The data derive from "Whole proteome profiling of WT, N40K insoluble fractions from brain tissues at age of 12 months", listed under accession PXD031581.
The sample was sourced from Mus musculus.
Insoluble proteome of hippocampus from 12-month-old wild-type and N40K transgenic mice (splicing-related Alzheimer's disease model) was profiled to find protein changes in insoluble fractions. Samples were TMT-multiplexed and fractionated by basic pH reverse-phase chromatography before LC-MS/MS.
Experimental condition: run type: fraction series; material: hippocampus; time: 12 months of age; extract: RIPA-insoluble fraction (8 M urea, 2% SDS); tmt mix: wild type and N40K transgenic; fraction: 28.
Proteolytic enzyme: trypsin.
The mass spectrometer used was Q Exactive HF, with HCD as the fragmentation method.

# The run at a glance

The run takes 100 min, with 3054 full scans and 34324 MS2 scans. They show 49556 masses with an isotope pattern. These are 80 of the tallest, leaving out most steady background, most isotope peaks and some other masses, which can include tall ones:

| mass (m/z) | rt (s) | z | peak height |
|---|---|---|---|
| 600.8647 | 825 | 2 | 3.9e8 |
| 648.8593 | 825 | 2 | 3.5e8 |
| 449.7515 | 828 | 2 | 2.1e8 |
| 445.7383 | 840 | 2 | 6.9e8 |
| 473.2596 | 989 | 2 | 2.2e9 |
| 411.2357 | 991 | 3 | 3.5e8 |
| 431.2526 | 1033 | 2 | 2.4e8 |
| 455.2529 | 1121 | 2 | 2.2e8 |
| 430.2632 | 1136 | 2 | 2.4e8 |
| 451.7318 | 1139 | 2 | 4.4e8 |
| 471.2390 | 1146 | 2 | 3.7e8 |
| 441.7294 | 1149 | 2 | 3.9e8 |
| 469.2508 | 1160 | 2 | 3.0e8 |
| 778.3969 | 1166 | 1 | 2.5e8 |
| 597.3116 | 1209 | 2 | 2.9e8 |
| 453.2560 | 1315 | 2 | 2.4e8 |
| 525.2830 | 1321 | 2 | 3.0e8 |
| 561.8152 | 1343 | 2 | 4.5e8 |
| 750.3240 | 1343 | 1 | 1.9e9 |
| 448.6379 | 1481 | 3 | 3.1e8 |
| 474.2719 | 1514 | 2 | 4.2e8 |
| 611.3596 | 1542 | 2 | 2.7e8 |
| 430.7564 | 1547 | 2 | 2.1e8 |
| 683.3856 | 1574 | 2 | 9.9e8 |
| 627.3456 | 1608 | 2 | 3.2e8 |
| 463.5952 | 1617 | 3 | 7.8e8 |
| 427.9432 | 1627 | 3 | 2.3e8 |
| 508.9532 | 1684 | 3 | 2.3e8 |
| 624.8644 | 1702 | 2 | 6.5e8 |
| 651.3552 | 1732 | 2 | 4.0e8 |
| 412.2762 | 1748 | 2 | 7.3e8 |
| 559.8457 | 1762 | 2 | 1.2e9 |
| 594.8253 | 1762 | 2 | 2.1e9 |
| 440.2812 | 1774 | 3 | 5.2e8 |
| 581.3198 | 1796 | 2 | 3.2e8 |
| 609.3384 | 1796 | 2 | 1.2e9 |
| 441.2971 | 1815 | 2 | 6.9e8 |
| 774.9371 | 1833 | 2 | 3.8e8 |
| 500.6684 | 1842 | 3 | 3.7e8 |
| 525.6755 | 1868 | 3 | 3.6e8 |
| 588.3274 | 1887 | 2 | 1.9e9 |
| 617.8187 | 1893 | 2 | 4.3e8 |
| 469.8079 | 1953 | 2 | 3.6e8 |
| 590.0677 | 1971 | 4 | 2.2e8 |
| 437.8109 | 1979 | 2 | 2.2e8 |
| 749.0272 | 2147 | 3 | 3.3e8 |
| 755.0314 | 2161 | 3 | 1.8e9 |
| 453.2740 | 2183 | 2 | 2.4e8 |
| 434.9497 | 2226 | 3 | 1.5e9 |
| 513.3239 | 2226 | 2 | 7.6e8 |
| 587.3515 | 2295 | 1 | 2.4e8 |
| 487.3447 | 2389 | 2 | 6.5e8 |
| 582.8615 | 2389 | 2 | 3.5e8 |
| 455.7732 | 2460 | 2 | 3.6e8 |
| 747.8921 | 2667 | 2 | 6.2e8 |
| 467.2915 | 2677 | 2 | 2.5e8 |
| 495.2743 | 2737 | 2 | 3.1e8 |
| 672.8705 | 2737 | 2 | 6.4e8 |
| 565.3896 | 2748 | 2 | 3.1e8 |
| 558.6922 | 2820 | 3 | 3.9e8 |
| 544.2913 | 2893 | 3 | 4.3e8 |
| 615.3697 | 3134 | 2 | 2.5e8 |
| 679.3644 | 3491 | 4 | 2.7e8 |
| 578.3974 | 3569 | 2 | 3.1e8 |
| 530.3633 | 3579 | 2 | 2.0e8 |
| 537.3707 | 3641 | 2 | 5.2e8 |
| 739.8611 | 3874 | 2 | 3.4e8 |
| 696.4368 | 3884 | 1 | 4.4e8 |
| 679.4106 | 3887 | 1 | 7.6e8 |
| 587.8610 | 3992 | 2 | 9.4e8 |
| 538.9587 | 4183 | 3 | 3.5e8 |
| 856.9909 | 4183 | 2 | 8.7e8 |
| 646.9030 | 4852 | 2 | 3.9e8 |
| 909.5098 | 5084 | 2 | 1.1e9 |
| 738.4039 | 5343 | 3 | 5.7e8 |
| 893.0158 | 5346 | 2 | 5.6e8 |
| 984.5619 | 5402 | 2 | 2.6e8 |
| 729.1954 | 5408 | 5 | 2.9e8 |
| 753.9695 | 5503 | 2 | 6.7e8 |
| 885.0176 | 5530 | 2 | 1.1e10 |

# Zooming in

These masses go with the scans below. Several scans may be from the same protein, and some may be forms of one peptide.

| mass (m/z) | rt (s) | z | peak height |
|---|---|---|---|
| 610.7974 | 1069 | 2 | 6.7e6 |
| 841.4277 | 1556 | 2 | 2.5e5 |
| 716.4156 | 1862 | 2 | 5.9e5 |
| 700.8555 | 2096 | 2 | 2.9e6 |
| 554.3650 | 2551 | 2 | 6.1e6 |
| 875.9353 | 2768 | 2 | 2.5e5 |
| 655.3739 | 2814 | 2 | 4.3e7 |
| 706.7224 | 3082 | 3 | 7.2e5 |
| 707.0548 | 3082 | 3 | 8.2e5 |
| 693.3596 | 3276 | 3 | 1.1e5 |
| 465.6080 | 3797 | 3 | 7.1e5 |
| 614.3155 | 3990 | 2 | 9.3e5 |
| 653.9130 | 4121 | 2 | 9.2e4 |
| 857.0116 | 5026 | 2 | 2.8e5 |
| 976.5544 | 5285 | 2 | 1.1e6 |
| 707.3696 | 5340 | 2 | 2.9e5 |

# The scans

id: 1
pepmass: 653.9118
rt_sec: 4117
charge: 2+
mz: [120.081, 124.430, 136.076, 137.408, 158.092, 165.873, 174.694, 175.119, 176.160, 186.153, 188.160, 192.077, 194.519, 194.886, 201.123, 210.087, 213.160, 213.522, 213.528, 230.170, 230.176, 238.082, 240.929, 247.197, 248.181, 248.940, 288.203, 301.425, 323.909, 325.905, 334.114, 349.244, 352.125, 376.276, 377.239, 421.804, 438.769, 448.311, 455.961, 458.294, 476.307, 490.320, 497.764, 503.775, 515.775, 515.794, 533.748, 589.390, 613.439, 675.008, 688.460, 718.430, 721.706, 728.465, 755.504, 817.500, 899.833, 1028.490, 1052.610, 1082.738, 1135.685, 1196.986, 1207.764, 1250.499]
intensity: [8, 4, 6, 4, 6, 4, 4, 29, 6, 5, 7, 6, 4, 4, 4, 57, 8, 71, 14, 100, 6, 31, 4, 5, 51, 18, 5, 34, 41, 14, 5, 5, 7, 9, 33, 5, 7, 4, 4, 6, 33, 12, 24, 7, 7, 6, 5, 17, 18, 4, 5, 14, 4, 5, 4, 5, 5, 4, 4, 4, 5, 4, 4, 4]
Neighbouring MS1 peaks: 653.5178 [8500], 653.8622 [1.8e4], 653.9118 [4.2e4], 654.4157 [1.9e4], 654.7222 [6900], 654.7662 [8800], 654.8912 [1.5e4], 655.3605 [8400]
Peak assignments:
| m/z | ion |
|---|---|
| 376.276 | y1+ +K(+229.16) |
| 490.320 | y2+ +N |
| 718.430 | y4+ +VE |
| 377.239 | b1+ +(+229.16)-F |
| 476.307 | b2+ +V |
| 589.390 | b3+ +L |
| 688.460 | b4+ +V |
| 817.500 | b5+ +E |
| 458.294 | b2-H2O+ |
| 349.244 | a1+ |
| 448.311 | a2+ |
| 120.081 | Imm-F |
| 230.170 | whole tag |
Best match: (+229.16)-FVLVENK(+229.16)
Est. probability: 70%
Next best: none close
Source protein: Starch-binding domain-containing protein 1 (Stbd1, Q8C7E7), if the peptide is right

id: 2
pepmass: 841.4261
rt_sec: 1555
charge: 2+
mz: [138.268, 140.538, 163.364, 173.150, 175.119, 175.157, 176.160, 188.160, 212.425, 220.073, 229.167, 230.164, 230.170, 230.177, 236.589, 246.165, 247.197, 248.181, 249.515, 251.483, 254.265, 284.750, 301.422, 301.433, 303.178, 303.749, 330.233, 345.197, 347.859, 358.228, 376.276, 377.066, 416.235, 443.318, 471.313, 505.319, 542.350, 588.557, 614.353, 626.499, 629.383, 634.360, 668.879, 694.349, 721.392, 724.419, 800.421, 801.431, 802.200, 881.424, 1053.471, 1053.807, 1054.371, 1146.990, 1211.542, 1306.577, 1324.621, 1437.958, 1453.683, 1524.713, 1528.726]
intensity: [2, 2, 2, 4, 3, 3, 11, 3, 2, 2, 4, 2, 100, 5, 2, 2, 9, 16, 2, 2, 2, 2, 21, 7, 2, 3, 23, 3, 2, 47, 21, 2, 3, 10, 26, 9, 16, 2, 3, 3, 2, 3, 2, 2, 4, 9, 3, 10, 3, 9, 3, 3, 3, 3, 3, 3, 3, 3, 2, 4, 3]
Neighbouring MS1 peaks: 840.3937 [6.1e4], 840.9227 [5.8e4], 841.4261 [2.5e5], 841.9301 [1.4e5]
Peak assignments:
| m/z | ion |
|---|---|
| 376.276 | y1+ +K(+229.16) |
| 505.319 | y2+ +E |
| 634.360 | y3+ +E |
| 721.392 | y4+ +S |
| 881.424 | y5+ +C(+57.02) |
| 1053.471 | y7+ +GN(+0.98) |
| 1211.542 | y9+ +AS |
| 1324.621 | y10+ +L |
| 358.228 | b1+ +(+229.16)-Q |
| 471.313 | b2+ +L |
| 542.350 | b3+ +A |
| 629.383 | b4+ +S |
| 801.431 | b6+ +GN(+0.98) |
| 1306.577 | b10+ |
| 330.233 | a1+ |
| 443.318 | a2+ |
| 230.170 | whole tag |
Best match: (+229.16)-QLASGN(+0.98)C(+57.02)SEEK(+229.16)
Est. probability: 98%
Next best: none close
Source protein: RING finger protein 214 (Rnf214, Q8BFU3)

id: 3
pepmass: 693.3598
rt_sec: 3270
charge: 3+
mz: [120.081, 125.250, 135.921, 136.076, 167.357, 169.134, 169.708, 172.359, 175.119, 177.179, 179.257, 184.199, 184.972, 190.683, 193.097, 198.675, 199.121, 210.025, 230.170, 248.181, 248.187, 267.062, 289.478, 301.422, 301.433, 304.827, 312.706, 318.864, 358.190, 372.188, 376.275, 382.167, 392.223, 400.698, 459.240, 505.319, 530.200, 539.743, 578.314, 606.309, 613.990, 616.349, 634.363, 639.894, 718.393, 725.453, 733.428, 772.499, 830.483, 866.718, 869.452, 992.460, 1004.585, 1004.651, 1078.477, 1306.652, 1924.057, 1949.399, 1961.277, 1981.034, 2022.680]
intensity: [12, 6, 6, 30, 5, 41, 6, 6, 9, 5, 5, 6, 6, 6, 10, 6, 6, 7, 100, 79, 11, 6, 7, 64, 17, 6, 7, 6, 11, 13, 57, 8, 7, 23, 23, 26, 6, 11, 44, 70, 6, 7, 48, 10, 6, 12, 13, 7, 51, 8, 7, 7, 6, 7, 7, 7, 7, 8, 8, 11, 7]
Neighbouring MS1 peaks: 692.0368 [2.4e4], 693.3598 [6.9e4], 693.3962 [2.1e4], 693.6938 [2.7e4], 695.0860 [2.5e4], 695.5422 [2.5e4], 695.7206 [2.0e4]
Peak assignments:
| m/z | ion |
|---|---|
| 376.275 | y1+ +K(+229.16) |
| 505.319 | y2+ +E |
| 634.363 | y3+ +E |
| 733.428 | y4+ +V |
| 830.483 | y5+ +P |
| 459.240 | b2+ +(+229.16)-DN |
| 606.309 | b3+ +F |
| 372.188 | b4++ +H |
| 400.698 | b5++ +G |
| 1078.477 | b7+ +YD |
| 539.743 | b7++ |
| 616.349 | y3-H2O+ |
| 578.314 | a3+ |
| 120.081 | Imm-F |
| 136.076 | Imm-Y |
| 230.170 | whole tag |
Best match: (+229.16)-DNFHGYDGIPVEEK(+229.16)
Est. probability: 99%
Next best: none close
Source protein: Protein SPT2 homolog (Spty2d1, Q68FG3)

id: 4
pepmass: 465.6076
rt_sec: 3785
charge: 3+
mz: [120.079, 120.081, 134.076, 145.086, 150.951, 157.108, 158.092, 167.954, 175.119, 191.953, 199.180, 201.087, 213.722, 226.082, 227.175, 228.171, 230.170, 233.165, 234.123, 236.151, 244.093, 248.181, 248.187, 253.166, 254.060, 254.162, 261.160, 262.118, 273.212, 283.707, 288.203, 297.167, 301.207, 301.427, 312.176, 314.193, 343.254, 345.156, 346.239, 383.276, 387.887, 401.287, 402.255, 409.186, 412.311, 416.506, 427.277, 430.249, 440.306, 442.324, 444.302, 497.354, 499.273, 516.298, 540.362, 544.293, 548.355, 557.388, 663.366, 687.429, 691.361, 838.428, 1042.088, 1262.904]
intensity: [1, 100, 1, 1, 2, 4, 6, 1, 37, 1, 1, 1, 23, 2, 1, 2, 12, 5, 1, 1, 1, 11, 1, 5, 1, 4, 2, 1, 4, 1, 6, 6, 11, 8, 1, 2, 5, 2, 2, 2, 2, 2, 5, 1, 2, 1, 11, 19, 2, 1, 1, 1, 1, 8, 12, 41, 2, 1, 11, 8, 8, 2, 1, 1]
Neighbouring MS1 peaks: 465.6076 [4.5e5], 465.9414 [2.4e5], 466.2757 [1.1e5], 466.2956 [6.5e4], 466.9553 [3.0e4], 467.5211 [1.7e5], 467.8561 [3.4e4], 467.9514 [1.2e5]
Peak assignments:
| m/z | ion |
|---|---|
| 175.119 | y1+ +R |
| 444.302 | y3+ +LR |
| 557.388 | y4+ +I |
| 301.207 | b1+ +(+229.16)-A |
| 430.249 | b2+ +E |
| 544.293 | b3+ +N |
| 691.361 | b4+ +F |
| 838.428 | b5+ +F |
| 157.108 | y1-H2O+ |
| 158.092 | y1-NH3+ |
| 314.193 | y2-NH3+ |
| 427.277 | y3-NH3+ |
| 540.362 | y4-NH3+ |
| 687.429 | y5-NH3+ |
| 273.212 | a1+ |
| 402.255 | a2+ |
| 516.298 | a3+ |
| 663.366 | a4+ |
| 199.180 | int IL-CO |
| 226.082 | int EN-H2O |
| 227.175 | int IL |
| 233.165 | int FI-CO |
| 234.123 | int NF-CO |
| 244.093 | int EN |
| 261.160 | int FI |
| 262.118 | int NF |
| 383.276 | int ILR |
| 409.186 | int NFF |
| 120.081 | Imm-F |
| 230.170 | whole tag |
Best match: (+229.16)-AENFFILRR
Est. probability: 99%
Next best: none close
Source protein: Actin-related protein 2/3 complex subunit 4 (Arpc4, P59999)

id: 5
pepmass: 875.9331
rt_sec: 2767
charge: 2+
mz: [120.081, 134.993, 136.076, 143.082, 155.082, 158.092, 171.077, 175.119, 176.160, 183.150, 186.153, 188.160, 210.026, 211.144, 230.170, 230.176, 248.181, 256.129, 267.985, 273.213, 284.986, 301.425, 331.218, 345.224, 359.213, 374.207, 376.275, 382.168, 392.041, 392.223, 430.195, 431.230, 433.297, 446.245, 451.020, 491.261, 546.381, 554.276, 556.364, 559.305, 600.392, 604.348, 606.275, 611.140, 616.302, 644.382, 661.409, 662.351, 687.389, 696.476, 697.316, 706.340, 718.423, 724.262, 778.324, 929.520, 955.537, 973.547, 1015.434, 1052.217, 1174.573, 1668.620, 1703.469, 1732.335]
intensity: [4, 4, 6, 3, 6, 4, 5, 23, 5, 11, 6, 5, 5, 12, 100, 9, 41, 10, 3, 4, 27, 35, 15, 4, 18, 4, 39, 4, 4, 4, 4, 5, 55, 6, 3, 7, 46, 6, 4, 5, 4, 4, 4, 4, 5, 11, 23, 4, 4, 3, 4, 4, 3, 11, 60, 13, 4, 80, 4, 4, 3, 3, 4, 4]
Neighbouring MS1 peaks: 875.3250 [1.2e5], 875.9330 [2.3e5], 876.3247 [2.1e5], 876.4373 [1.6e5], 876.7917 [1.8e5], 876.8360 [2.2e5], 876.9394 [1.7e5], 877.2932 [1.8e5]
Peak assignments:
| m/z | ion |
|---|---|
| 175.119 | y1+ +R |
| 345.224 | y3+ +GI |
| 718.423 | y6+ +PLY |
| 973.547 | y9+ +PGT |
| 359.213 | b1+ +(+229.16)-E |
| 446.245 | b2+ +S |
| 606.275 | b3+ +C(+57.02) |
| 778.324 | b5+ +GD |
| 158.092 | y1-NH3+ |
| 491.261 | y4-NH3+ |
| 604.348 | y5-NH3+ |
| 955.537 | y9-H2O+ |
| 1015.434 | b8-H2O+ |
| 331.218 | a1+ |
| 256.129 | int PGT |
| 374.207 | int PLY |
| 431.230 | int PLYG |
| 136.076 | Imm-Y |
| 230.170 | whole tag |
Best match: (+229.16)-ESC(+57.02)GDPGTPLYGIR
Est. probability: 80%
Next best: none close
Source protein: CUB and sushi domain-containing protein 3 (Csmd3, Q80T79), if the peptide is right

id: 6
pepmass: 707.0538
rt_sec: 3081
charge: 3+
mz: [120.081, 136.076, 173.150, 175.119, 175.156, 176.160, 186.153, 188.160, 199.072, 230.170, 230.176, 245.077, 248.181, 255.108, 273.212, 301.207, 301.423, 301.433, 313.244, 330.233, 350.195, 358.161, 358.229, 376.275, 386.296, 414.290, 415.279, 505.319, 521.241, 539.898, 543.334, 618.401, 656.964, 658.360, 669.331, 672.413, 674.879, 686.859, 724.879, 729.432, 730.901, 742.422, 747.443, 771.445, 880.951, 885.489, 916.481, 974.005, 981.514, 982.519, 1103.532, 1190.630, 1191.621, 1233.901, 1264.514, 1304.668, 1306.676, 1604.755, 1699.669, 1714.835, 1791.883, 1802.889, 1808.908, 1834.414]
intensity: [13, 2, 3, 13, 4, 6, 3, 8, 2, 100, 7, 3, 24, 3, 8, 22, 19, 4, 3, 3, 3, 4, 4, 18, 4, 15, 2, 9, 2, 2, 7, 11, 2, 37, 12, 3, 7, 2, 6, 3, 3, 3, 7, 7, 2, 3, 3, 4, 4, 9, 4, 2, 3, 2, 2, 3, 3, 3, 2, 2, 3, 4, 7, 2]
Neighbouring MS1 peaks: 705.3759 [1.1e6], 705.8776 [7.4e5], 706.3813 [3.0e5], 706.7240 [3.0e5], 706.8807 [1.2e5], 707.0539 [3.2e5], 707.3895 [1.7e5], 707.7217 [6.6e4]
Peak assignments:
| m/z | ion |
|---|---|
| 376.275 | y1+ +K(+229.16) |
| 505.319 | y2+ +E |
| 618.401 | y3+ +L |
| 747.443 | y4+ +E |
| 730.901 | y10++ |
| 301.207 | b1+ +(+229.16)-A |
| 414.290 | b2+ +I |
| 543.334 | b3+ +E |
| 658.360 | b4+ +D |
| 771.445 | b5+ +L |
| 885.489 | b6+ +N |
| 729.432 | y4-H2O+ |
| 273.212 | a1+ |
| 386.296 | a2+ |
| 358.161 | int IED |
| 230.170 | whole tag |
Best match: (+229.16)-AIEDLNQSRDELEK(+229.16) with an M+1 precursor
Est. probability: 99%
Next best: none close
Source protein: Coiled-coil domain containing 170 (Ccdc170, D3YXL0)

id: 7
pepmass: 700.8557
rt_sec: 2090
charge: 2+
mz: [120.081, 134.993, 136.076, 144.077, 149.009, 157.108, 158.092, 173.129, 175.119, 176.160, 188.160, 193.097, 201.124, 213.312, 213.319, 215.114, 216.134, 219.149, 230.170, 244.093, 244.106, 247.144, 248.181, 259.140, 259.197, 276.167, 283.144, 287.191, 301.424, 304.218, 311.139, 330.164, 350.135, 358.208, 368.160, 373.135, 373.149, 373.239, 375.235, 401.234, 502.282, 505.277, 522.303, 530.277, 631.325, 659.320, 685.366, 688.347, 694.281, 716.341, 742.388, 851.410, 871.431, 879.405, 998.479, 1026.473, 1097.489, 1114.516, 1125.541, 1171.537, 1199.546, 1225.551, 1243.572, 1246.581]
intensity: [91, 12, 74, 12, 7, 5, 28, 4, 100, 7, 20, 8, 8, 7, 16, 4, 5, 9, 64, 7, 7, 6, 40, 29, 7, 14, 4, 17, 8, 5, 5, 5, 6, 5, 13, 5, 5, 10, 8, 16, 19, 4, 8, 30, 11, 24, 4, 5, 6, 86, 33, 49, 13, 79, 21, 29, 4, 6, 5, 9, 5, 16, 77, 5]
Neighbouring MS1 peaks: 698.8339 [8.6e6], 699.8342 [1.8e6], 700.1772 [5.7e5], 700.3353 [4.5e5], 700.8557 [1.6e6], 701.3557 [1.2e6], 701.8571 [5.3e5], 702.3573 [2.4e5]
Peak assignments:
| m/z | ion |
|---|---|
| 175.119 | y1+ +R |
| 276.167 | y2+ +T |
| 375.235 | y3+ +V |
| 522.303 | y4+ +F |
| 685.366 | y5+ +Y |
| 742.388 | y6+ +G |
| 871.431 | y7+ +E |
| 1114.516 | y9+ +NE |
| 287.191 | b1+ +(+229.16)-G |
| 401.234 | b2+ +N |
| 530.277 | b3+ +E |
| 659.320 | b4+ +E |
| 716.341 | b5+ +G |
| 879.405 | b6+ +Y |
| 1026.473 | b7+ +F |
| 1125.541 | b8+ +V |
| 157.108 | y1-H2O+ |
| 158.092 | y1-NH3+ |
| 259.140 | y2-NH3+ |
| 358.208 | y3-NH3+ |
| 505.277 | y4-NH3+ |
| 1097.489 | y9-NH3+ |
| 259.197 | a1+ |
| 373.239 | a2+ |
| 502.282 | a3+ |
| 631.325 | a4+ |
| 688.347 | a5+ |
| 851.410 | a6+ |
| 998.479 | a7+ |
| 173.129 | int VT-CO |
| 201.124 | int VT |
| 219.149 | int FV-CO |
| 244.093 | int NE |
| 247.144 | int FV |
| 283.144 | int YF-CO |
| 311.139 | int YF |
| 350.135 | int EGY |
| 368.160 | int GYF |
| 373.135 | int NEE |
| 120.081 | Imm-F |
| 136.076 | Imm-Y |
| 230.170 | whole tag |
Best match: (+229.16)-GNEEGYFVTR
Est. probability: 99%
Next best: none close
Source protein: Fibulin-2 (Fbln2, P37889)

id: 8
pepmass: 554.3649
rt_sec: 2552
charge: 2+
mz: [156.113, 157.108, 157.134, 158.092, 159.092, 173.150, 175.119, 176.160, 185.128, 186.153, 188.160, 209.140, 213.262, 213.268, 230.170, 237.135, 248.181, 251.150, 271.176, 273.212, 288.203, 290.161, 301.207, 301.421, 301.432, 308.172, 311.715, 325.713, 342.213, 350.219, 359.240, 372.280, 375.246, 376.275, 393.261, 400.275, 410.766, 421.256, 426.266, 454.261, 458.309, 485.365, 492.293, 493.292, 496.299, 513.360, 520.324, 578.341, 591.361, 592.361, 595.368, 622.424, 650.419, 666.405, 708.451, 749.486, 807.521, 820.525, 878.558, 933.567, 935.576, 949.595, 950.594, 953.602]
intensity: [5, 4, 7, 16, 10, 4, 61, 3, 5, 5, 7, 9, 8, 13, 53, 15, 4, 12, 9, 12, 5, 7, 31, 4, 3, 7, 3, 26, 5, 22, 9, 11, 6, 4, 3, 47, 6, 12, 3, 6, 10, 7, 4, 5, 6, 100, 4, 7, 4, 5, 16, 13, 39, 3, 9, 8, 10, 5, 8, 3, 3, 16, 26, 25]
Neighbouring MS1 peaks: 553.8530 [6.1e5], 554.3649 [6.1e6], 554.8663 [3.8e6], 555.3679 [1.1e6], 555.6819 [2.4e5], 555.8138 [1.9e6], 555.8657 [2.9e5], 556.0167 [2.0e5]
Peak assignments:
| m/z | ion |
|---|---|
| 175.119 | y1+ +R |
| 288.203 | y2+ +L |
| 359.240 | y3+ +A |
| 458.309 | y4+ +V |
| 595.368 | y5+ +H |
| 708.451 | y6+ +L |
| 807.521 | y7+ +V |
| 301.207 | b1+ +(+229.16)-A |
| 400.275 | b2+ +V |
| 513.360 | b3+ +L |
| 650.419 | b4+ +H |
| 325.713 | b4++ |
| 749.486 | b5+ +V |
| 375.246 | b5++ |
| 820.525 | b6+ +A |
| 410.766 | b6++ |
| 157.108 | y1-H2O+ |
| 158.092 | y1-NH3+ |
| 271.176 | y2-NH3+ |
| 342.213 | y3-NH3+ |
| 578.341 | y5-NH3+ |
| 273.212 | a1+ |
| 372.280 | a2+ |
| 485.365 | a3+ |
| 622.424 | a4+ |
| 157.134 | int AL-CO |
| 185.128 | int AL |
| 209.140 | int HV-CO |
| 237.135 | int HV |
| 251.150 | int LH |
| 308.172 | int HVA |
| 350.219 | int VLH |
| 421.256 | int LHVA |
| 230.170 | whole tag |
Best match: (+229.16)-AVLHVALR
Est. probability: 99%
Next best: none close
Source protein: Glucose-6-phosphate isomerase (Gpi, P06745)

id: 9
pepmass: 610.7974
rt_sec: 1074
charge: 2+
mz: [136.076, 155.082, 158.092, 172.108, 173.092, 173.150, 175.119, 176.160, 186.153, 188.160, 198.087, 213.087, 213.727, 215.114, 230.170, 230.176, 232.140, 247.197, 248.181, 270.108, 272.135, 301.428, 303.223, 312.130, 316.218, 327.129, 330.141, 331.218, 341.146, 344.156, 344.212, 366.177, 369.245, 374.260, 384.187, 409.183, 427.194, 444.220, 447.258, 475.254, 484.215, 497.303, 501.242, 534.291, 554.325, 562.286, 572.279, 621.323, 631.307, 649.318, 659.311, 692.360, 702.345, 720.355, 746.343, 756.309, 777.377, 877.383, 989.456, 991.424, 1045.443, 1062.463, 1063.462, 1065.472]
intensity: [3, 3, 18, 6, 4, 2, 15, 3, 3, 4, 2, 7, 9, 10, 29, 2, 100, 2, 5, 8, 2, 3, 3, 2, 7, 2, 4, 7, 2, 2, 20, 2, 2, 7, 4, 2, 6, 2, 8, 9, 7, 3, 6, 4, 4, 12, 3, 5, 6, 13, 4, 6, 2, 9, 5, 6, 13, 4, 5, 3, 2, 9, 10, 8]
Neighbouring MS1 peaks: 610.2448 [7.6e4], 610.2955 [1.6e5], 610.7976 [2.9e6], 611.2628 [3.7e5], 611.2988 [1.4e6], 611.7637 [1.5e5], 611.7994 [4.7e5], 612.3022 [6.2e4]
Peak assignments:
| m/z | ion |
|---|---|
| 175.119 | y1+ +R |
| 232.140 | y2+ +G |
| 444.220 | y4+ +PD |
| 501.242 | y5+ +G |
| 572.279 | y6+ +A |
| 659.311 | y7+ +S |
| 746.343 | y8+ +S |
| 877.383 | y9+ +M |
| 344.212 | b1+ +(+229.16)-N |
| 475.254 | b2+ +M |
| 562.286 | b3+ +S |
| 649.318 | b4+ +S |
| 720.355 | b5+ +A |
| 777.377 | b6+ +G |
| 989.456 | b8+ +PD |
| 158.092 | y1-NH3+ |
| 215.114 | y2-NH3+ |
| 330.141 | y3-NH3+ |
| 427.194 | y4-NH3+ |
| 484.215 | y5-NH3+ |
| 631.307 | b4-H2O+ |
| 702.345 | b5-H2O+ |
| 316.218 | a1+ |
| 447.258 | a2+ |
| 534.291 | a3+ |
| 621.323 | a4+ |
| 692.360 | a5+ |
| 155.082 | int GP |
| 213.087 | int PD |
| 270.108 | int GPD |
| 327.129 | int GPDG |
| 341.146 | int AGPD |
| 230.170 | whole tag |
Best match: (+229.16)-NMSSAGPDGR
Est. probability: 99%
Next best: none close
Source protein: Plakophilin-2 (Pkp2, Q9CQ73)

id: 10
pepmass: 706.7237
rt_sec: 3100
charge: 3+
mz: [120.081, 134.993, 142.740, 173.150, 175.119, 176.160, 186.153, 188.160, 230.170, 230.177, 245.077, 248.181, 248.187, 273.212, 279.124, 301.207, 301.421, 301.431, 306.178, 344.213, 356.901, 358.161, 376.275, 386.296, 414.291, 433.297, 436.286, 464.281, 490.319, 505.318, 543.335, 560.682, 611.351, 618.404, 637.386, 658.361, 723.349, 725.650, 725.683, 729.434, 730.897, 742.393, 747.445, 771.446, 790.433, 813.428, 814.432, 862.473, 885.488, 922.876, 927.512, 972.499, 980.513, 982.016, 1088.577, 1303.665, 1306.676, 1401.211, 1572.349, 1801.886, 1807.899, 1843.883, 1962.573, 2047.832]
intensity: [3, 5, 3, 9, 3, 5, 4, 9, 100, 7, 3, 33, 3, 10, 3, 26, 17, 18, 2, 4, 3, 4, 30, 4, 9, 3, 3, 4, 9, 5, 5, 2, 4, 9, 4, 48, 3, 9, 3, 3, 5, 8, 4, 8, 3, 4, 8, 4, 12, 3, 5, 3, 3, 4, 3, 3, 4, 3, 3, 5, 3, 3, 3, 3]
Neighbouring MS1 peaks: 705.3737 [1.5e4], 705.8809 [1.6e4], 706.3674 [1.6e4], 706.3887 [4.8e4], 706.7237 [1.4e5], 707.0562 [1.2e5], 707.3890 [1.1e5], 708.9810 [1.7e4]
Peak assignments:
| m/z | ion |
|---|---|
| 376.275 | y1+ +K(+229.16) |
| 505.318 | y2+ +E |
| 618.404 | y3+ +L |
| 747.445 | y4+ +E |
| 862.473 | y5+ +D |
| 730.897 | y10++ |
| 301.207 | b1+ +(+229.16)-A |
| 414.291 | b2+ +I |
| 543.335 | b3+ +E |
| 658.361 | b4+ +D |
| 771.446 | b5+ +L |
| 885.488 | b6+ +N |
| 729.434 | y4-H2O+ |
| 1088.577 | y7-NH3+ |
| 273.212 | a1+ |
| 386.296 | a2+ |
| 358.161 | int IED |
| 230.170 | whole tag |
Best match: (+229.16)-AIEDLNQSRDELEK(+229.16)
Est. probability: 99%
Next best: none close
Source protein: Coiled-coil domain containing 170 (Ccdc170, D3YXL0)

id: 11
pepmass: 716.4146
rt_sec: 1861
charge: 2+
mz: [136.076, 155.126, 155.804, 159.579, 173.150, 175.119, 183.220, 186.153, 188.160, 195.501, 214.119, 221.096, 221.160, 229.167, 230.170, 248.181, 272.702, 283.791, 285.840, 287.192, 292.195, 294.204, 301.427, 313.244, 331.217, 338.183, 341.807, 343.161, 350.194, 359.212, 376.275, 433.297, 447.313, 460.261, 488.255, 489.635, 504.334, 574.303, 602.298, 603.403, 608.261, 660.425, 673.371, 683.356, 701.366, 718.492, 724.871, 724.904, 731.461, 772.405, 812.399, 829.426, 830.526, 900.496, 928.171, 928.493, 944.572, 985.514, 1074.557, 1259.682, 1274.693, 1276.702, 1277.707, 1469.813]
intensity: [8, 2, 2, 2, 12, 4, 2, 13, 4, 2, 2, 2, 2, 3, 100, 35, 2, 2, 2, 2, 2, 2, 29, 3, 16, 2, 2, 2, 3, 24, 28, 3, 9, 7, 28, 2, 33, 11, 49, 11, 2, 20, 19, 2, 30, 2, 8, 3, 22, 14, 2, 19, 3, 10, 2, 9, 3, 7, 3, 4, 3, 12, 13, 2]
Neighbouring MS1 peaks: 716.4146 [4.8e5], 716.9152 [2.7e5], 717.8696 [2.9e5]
Peak assignments:
| m/z | ion |
|---|---|
| 376.275 | y1+ +K(+229.16) |
| 447.313 | y2+ +A |
| 504.334 | y3+ +G |
| 603.403 | y4+ +V |
| 660.425 | y5+ +G |
| 731.461 | y6+ +A |
| 830.526 | y7+ +V |
| 944.572 | y8+ +N |
| 359.212 | b1+ +(+229.16)-E |
| 488.255 | b2+ +E |
| 602.298 | b3+ +N |
| 701.366 | b4+ +V |
| 772.405 | b5+ +A |
| 829.426 | b6+ +G |
| 928.493 | b7+ +V |
| 985.514 | b8+ +G |
| 683.356 | b4-H2O+ |
| 812.399 | b6-NH3+ |
| 331.217 | a1+ |
| 460.261 | a2+ |
| 574.303 | a3+ |
| 673.371 | a4+ |
| 900.496 | a7+ |
| 214.119 | int NV |
| 343.161 | int ENV |
| 230.170 | whole tag |
Best match: (+229.16)-EENVAGVGAK(+229.16)
Est. probability: 99%
Next best: none close
Source protein: Collagen alpha-1(XVIII) chain (Col18a1, P39061)

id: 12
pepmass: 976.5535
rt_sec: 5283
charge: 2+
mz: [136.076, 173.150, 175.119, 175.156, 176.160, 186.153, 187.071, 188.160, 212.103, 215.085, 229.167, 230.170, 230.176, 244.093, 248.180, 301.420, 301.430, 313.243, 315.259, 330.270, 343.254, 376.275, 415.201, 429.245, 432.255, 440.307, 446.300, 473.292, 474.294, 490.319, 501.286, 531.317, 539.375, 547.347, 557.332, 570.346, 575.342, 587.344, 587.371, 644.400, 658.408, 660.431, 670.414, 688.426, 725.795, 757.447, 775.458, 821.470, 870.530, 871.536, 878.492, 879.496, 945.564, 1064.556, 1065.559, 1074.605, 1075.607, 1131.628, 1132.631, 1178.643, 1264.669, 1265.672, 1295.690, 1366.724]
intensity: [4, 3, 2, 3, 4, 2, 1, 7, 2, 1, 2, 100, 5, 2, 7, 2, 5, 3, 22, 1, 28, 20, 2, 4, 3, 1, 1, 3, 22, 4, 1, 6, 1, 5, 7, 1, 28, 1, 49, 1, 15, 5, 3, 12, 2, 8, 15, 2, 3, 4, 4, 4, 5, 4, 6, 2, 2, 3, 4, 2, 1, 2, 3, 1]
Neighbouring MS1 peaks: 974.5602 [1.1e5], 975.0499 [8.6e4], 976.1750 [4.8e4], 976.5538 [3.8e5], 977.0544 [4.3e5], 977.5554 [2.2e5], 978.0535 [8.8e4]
Peak assignments:
| m/z | ion |
|---|---|
| 376.275 | y1+ +K(+229.16) |
| 490.319 | y2+ +N |
| 587.371 | y3+ +P |
| 658.408 | y4+ +A |
| 821.470 | y5+ +Y |
| 878.492 | y6+ +G |
| 1064.556 | y8+ +GE |
| 1264.669 | y10+ +SI |
| 343.254 | b1+ +(+229.16)-I |
| 474.294 | b2+ +M |
| 575.342 | b3+ +T |
| 688.426 | b4+ +I |
| 775.458 | b5+ +S |
| 945.564 | b7+ +IG |
| 1074.605 | b8+ +E |
| 1131.628 | b9+ +G |
| 473.292 | y2-NH3+ |
| 570.346 | y3-NH3+ |
| 557.332 | b3-H2O+ |
| 670.414 | b4-H2O+ |
| 757.447 | b5-H2O+ |
| 870.530 | b6-H2O+ |
| 315.259 | a1+ |
| 446.300 | a2+ |
| 547.347 | a3+ |
| 660.431 | a4+ |
| 187.071 | int GE |
| 212.103 | int PN |
| 244.093 | int GEG |
| 136.076 | Imm-Y |
| 230.170 | whole tag |
| 879.496 | y6+ M+1 |
| 1075.607 | b8+ M+1 |
| 1132.631 | b9+ M+1 |
Best match: (+229.16)-IMTISIGEGYAPNK(+229.16)
Est. probability: 99%
Next best: none close
Source protein: Plakophilin-2 (Pkp2, Q9CQ73)

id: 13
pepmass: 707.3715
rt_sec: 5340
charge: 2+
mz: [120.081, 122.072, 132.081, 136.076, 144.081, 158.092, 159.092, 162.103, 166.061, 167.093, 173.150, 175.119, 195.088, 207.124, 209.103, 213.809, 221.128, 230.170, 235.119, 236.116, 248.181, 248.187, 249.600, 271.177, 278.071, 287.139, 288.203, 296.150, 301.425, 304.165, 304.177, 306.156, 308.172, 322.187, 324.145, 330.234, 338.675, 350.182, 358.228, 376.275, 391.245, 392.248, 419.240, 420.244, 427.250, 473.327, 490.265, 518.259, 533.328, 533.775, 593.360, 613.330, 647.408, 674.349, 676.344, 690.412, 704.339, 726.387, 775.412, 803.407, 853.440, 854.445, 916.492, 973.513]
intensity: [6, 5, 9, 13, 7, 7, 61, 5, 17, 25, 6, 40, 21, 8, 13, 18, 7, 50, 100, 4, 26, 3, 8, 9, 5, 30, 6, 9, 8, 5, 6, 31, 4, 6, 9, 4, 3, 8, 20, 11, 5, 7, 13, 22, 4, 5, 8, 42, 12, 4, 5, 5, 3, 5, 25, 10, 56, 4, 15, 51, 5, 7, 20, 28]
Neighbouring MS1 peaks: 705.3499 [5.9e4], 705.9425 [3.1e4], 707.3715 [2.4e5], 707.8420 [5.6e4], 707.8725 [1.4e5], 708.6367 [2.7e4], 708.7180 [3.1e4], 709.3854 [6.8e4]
Peak assignments:
| m/z | ion |
|---|---|
| 304.165 | y2+ +WV |
| 358.228 | b1+ +(+229.16)-Q |
| 518.259 | b2+ +C(+57.02) |
| 704.339 | b3+ +W |
| 803.407 | b4+ +V |
| 916.492 | b5+ +L |
| 973.513 | b6+ +G |
| 330.234 | a1+ |
| 490.265 | a2+ |
| 676.344 | a3+ |
| 775.412 | a4+ |
| 308.172 | int LGH |
| 159.092 | Imm-W |
| 230.170 | whole tag |
Best match: (+229.16)-QC(+57.02)WVLGHWV
Est. probability: 99%
Next best: none close
Source protein: Germ cell-specific gene 1-like protein (Gsg1l, D3Z7H4)

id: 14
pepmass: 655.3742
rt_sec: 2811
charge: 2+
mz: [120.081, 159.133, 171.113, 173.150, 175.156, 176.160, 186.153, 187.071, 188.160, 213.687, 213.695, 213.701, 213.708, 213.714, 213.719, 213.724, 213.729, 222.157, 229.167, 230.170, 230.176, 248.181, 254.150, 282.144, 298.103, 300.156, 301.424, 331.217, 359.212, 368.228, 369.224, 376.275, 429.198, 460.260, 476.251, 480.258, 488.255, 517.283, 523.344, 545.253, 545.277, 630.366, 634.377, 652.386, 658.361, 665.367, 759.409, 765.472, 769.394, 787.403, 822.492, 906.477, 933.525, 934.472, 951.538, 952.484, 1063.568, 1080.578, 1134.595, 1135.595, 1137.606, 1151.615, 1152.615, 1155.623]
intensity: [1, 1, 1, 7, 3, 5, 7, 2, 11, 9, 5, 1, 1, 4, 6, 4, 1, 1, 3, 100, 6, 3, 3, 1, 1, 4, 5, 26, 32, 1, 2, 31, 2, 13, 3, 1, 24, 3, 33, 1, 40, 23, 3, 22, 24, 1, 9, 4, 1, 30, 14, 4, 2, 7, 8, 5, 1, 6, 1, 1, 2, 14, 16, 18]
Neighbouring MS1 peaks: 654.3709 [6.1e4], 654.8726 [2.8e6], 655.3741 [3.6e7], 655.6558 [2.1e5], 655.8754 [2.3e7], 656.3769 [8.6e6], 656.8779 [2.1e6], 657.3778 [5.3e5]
Peak assignments:
| m/z | ion |
|---|---|
| 376.275 | y1+ +K(+229.16) |
| 523.344 | y2+ +F |
| 652.386 | y3+ +E |
| 765.472 | y4+ +I |
| 822.492 | y5+ +G |
| 951.538 | y6+ +E |
| 359.212 | b1+ +(+229.16)-E |
| 488.255 | b2+ +E |
| 545.277 | b3+ +G |
| 658.361 | b4+ +I |
| 787.403 | b5+ +E |
| 934.472 | b6+ +F |
| 634.377 | y3-H2O+ |
| 933.525 | y6-H2O+ |
| 769.394 | b5-H2O+ |
| 331.217 | a1+ |
| 460.260 | a2+ |
| 517.283 | a3+ |
| 630.366 | a4+ |
| 759.409 | a5+ |
| 906.477 | a6+ |
| 171.113 | int GI |
| 187.071 | int EG |
| 282.144 | int EGI-H2O |
| 300.156 | int EGI |
| 429.198 | int EGIE |
| 120.081 | Imm-F |
| 230.170 | whole tag |
Best match: (+229.16)-EEGIEFK(+229.16)
Est. probability: 99%
Next best: none close
Source protein: Dihydrolipoyl dehydrogenase, mitochondrial (Dld, O08749)

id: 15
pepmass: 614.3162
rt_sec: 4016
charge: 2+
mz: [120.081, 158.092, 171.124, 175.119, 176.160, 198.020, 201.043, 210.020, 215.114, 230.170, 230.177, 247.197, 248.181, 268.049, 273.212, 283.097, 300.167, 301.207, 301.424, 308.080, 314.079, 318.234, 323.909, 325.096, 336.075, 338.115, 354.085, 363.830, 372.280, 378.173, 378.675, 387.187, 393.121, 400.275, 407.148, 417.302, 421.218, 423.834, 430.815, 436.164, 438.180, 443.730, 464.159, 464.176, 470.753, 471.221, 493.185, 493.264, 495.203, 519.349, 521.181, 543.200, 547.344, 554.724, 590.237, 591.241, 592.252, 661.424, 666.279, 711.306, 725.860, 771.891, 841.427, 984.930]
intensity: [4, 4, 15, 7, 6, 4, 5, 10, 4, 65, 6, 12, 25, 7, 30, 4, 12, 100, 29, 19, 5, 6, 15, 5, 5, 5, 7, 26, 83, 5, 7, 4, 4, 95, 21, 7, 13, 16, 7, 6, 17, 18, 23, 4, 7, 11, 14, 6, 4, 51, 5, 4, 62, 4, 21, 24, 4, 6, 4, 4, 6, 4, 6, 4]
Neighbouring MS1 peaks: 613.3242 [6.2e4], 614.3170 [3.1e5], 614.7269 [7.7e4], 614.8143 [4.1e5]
Peak assignments: -
Best match: unidentified

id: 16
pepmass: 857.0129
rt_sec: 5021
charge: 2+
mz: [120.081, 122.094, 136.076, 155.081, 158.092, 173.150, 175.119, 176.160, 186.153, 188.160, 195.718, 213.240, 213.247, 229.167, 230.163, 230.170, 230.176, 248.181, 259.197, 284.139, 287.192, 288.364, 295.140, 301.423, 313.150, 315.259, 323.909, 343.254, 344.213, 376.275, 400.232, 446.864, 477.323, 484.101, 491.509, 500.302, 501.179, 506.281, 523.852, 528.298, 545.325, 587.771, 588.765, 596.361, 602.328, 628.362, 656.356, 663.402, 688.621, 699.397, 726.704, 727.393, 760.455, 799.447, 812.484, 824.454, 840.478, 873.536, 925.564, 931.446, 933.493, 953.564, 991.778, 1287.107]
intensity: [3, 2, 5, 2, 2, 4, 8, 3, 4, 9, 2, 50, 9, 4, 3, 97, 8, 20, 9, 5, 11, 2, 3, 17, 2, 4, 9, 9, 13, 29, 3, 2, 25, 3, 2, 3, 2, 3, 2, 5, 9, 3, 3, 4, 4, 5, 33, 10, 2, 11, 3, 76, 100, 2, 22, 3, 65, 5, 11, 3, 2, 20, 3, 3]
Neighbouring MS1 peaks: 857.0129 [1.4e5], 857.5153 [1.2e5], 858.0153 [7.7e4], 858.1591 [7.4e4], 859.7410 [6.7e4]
Peak assignments:
| m/z | ion |
|---|---|
| 376.275 | y1+ +K(+229.16) |
| 477.323 | y2+ +T |
| 663.402 | y3+ +W |
| 760.455 | y4+ +P |
| 873.536 | y5+ +I |
| 287.192 | b1+ +(+229.16)-G |
| 344.213 | b2+ +G |
| 528.298 | b4+ +PS |
| 656.356 | b5+ +Q |
| 727.393 | b6+ +A |
| 840.478 | b7+ +L |
| 953.564 | b8+ +I |
| 628.362 | y9-NH3++ |
| 259.197 | a1+ |
| 500.302 | a4+ |
| 699.397 | a6+ |
| 812.484 | a7+ |
| 925.564 | a8+ |
| 155.081 | int GP |
| 284.139 | int PW |
| 295.140 | int PSQ-H2O |
| 313.150 | int PSQ |
| 230.170 | whole tag |
Best match: (+229.16)-GGPSQALIPWTK(+229.16)
Est. probability: 99%
Next best: none close
Source protein: Luteinizing hormone beta (Lhb, A0A571BEL8)

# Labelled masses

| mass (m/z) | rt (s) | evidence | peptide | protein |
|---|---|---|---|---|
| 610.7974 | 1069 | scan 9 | (+229.16)-NMSSAGPDGR | Pkp2 |
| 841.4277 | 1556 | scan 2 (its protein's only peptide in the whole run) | (+229.16)-QLASGN(+0.98)C(+57.02)SEEK(+229.16) | Rnf214 (rests on one peptide) |
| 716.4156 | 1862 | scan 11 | (+229.16)-EENVAGVGAK(+229.16) | Col18a1 |
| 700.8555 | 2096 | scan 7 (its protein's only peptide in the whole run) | (+229.16)-GNEEGYFVTR | Fbln2 (rests on one peptide) |
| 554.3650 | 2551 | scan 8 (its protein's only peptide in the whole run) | (+229.16)-AVLHVALR | Gpi (rests on one peptide) |
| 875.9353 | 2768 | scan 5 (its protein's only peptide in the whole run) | (+229.16)-ESC(+57.02)GDPGTPLYGIR (uncertain) | Csmd3, if the peptide is right (rests on one peptide) |
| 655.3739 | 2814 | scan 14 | (+229.16)-EEGIEFK(+229.16) | Dld |
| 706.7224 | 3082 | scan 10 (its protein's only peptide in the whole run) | (+229.16)-AIEDLNQSRDELEK(+229.16) | Ccdc170 (rests on one peptide) |
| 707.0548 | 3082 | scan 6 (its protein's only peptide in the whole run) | (+229.16)-AIEDLNQSRDELEK(+229.16) with an M+1 precursor | Ccdc170 (rests on one peptide) |
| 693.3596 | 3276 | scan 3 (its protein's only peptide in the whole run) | (+229.16)-DNFHGYDGIPVEEK(+229.16) | Spty2d1 (rests on one peptide) |
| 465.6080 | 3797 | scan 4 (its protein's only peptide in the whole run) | (+229.16)-AENFFILRR | Arpc4 (rests on one peptide) |
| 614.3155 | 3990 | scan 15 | unknown | - |
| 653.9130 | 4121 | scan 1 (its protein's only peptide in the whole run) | (+229.16)-FVLVENK(+229.16) (uncertain) | Stbd1, if the peptide is right (rests on one peptide) |
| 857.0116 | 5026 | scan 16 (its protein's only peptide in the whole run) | (+229.16)-GGPSQALIPWTK(+229.16) | Lhb (rests on one peptide) |
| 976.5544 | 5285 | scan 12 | (+229.16)-IMTISIGEGYAPNK(+229.16) | Pkp2 |
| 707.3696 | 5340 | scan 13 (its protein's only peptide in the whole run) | (+229.16)-QC(+57.02)WVLGHWV | Gsg1l (rests on one peptide) |

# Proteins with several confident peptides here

- Scans 9 and 12: 2 peptides of Plakophilin-2 (Pkp2, Q9CQ73). These scans cover residues 478-487 and 736-749 of its 795 residues.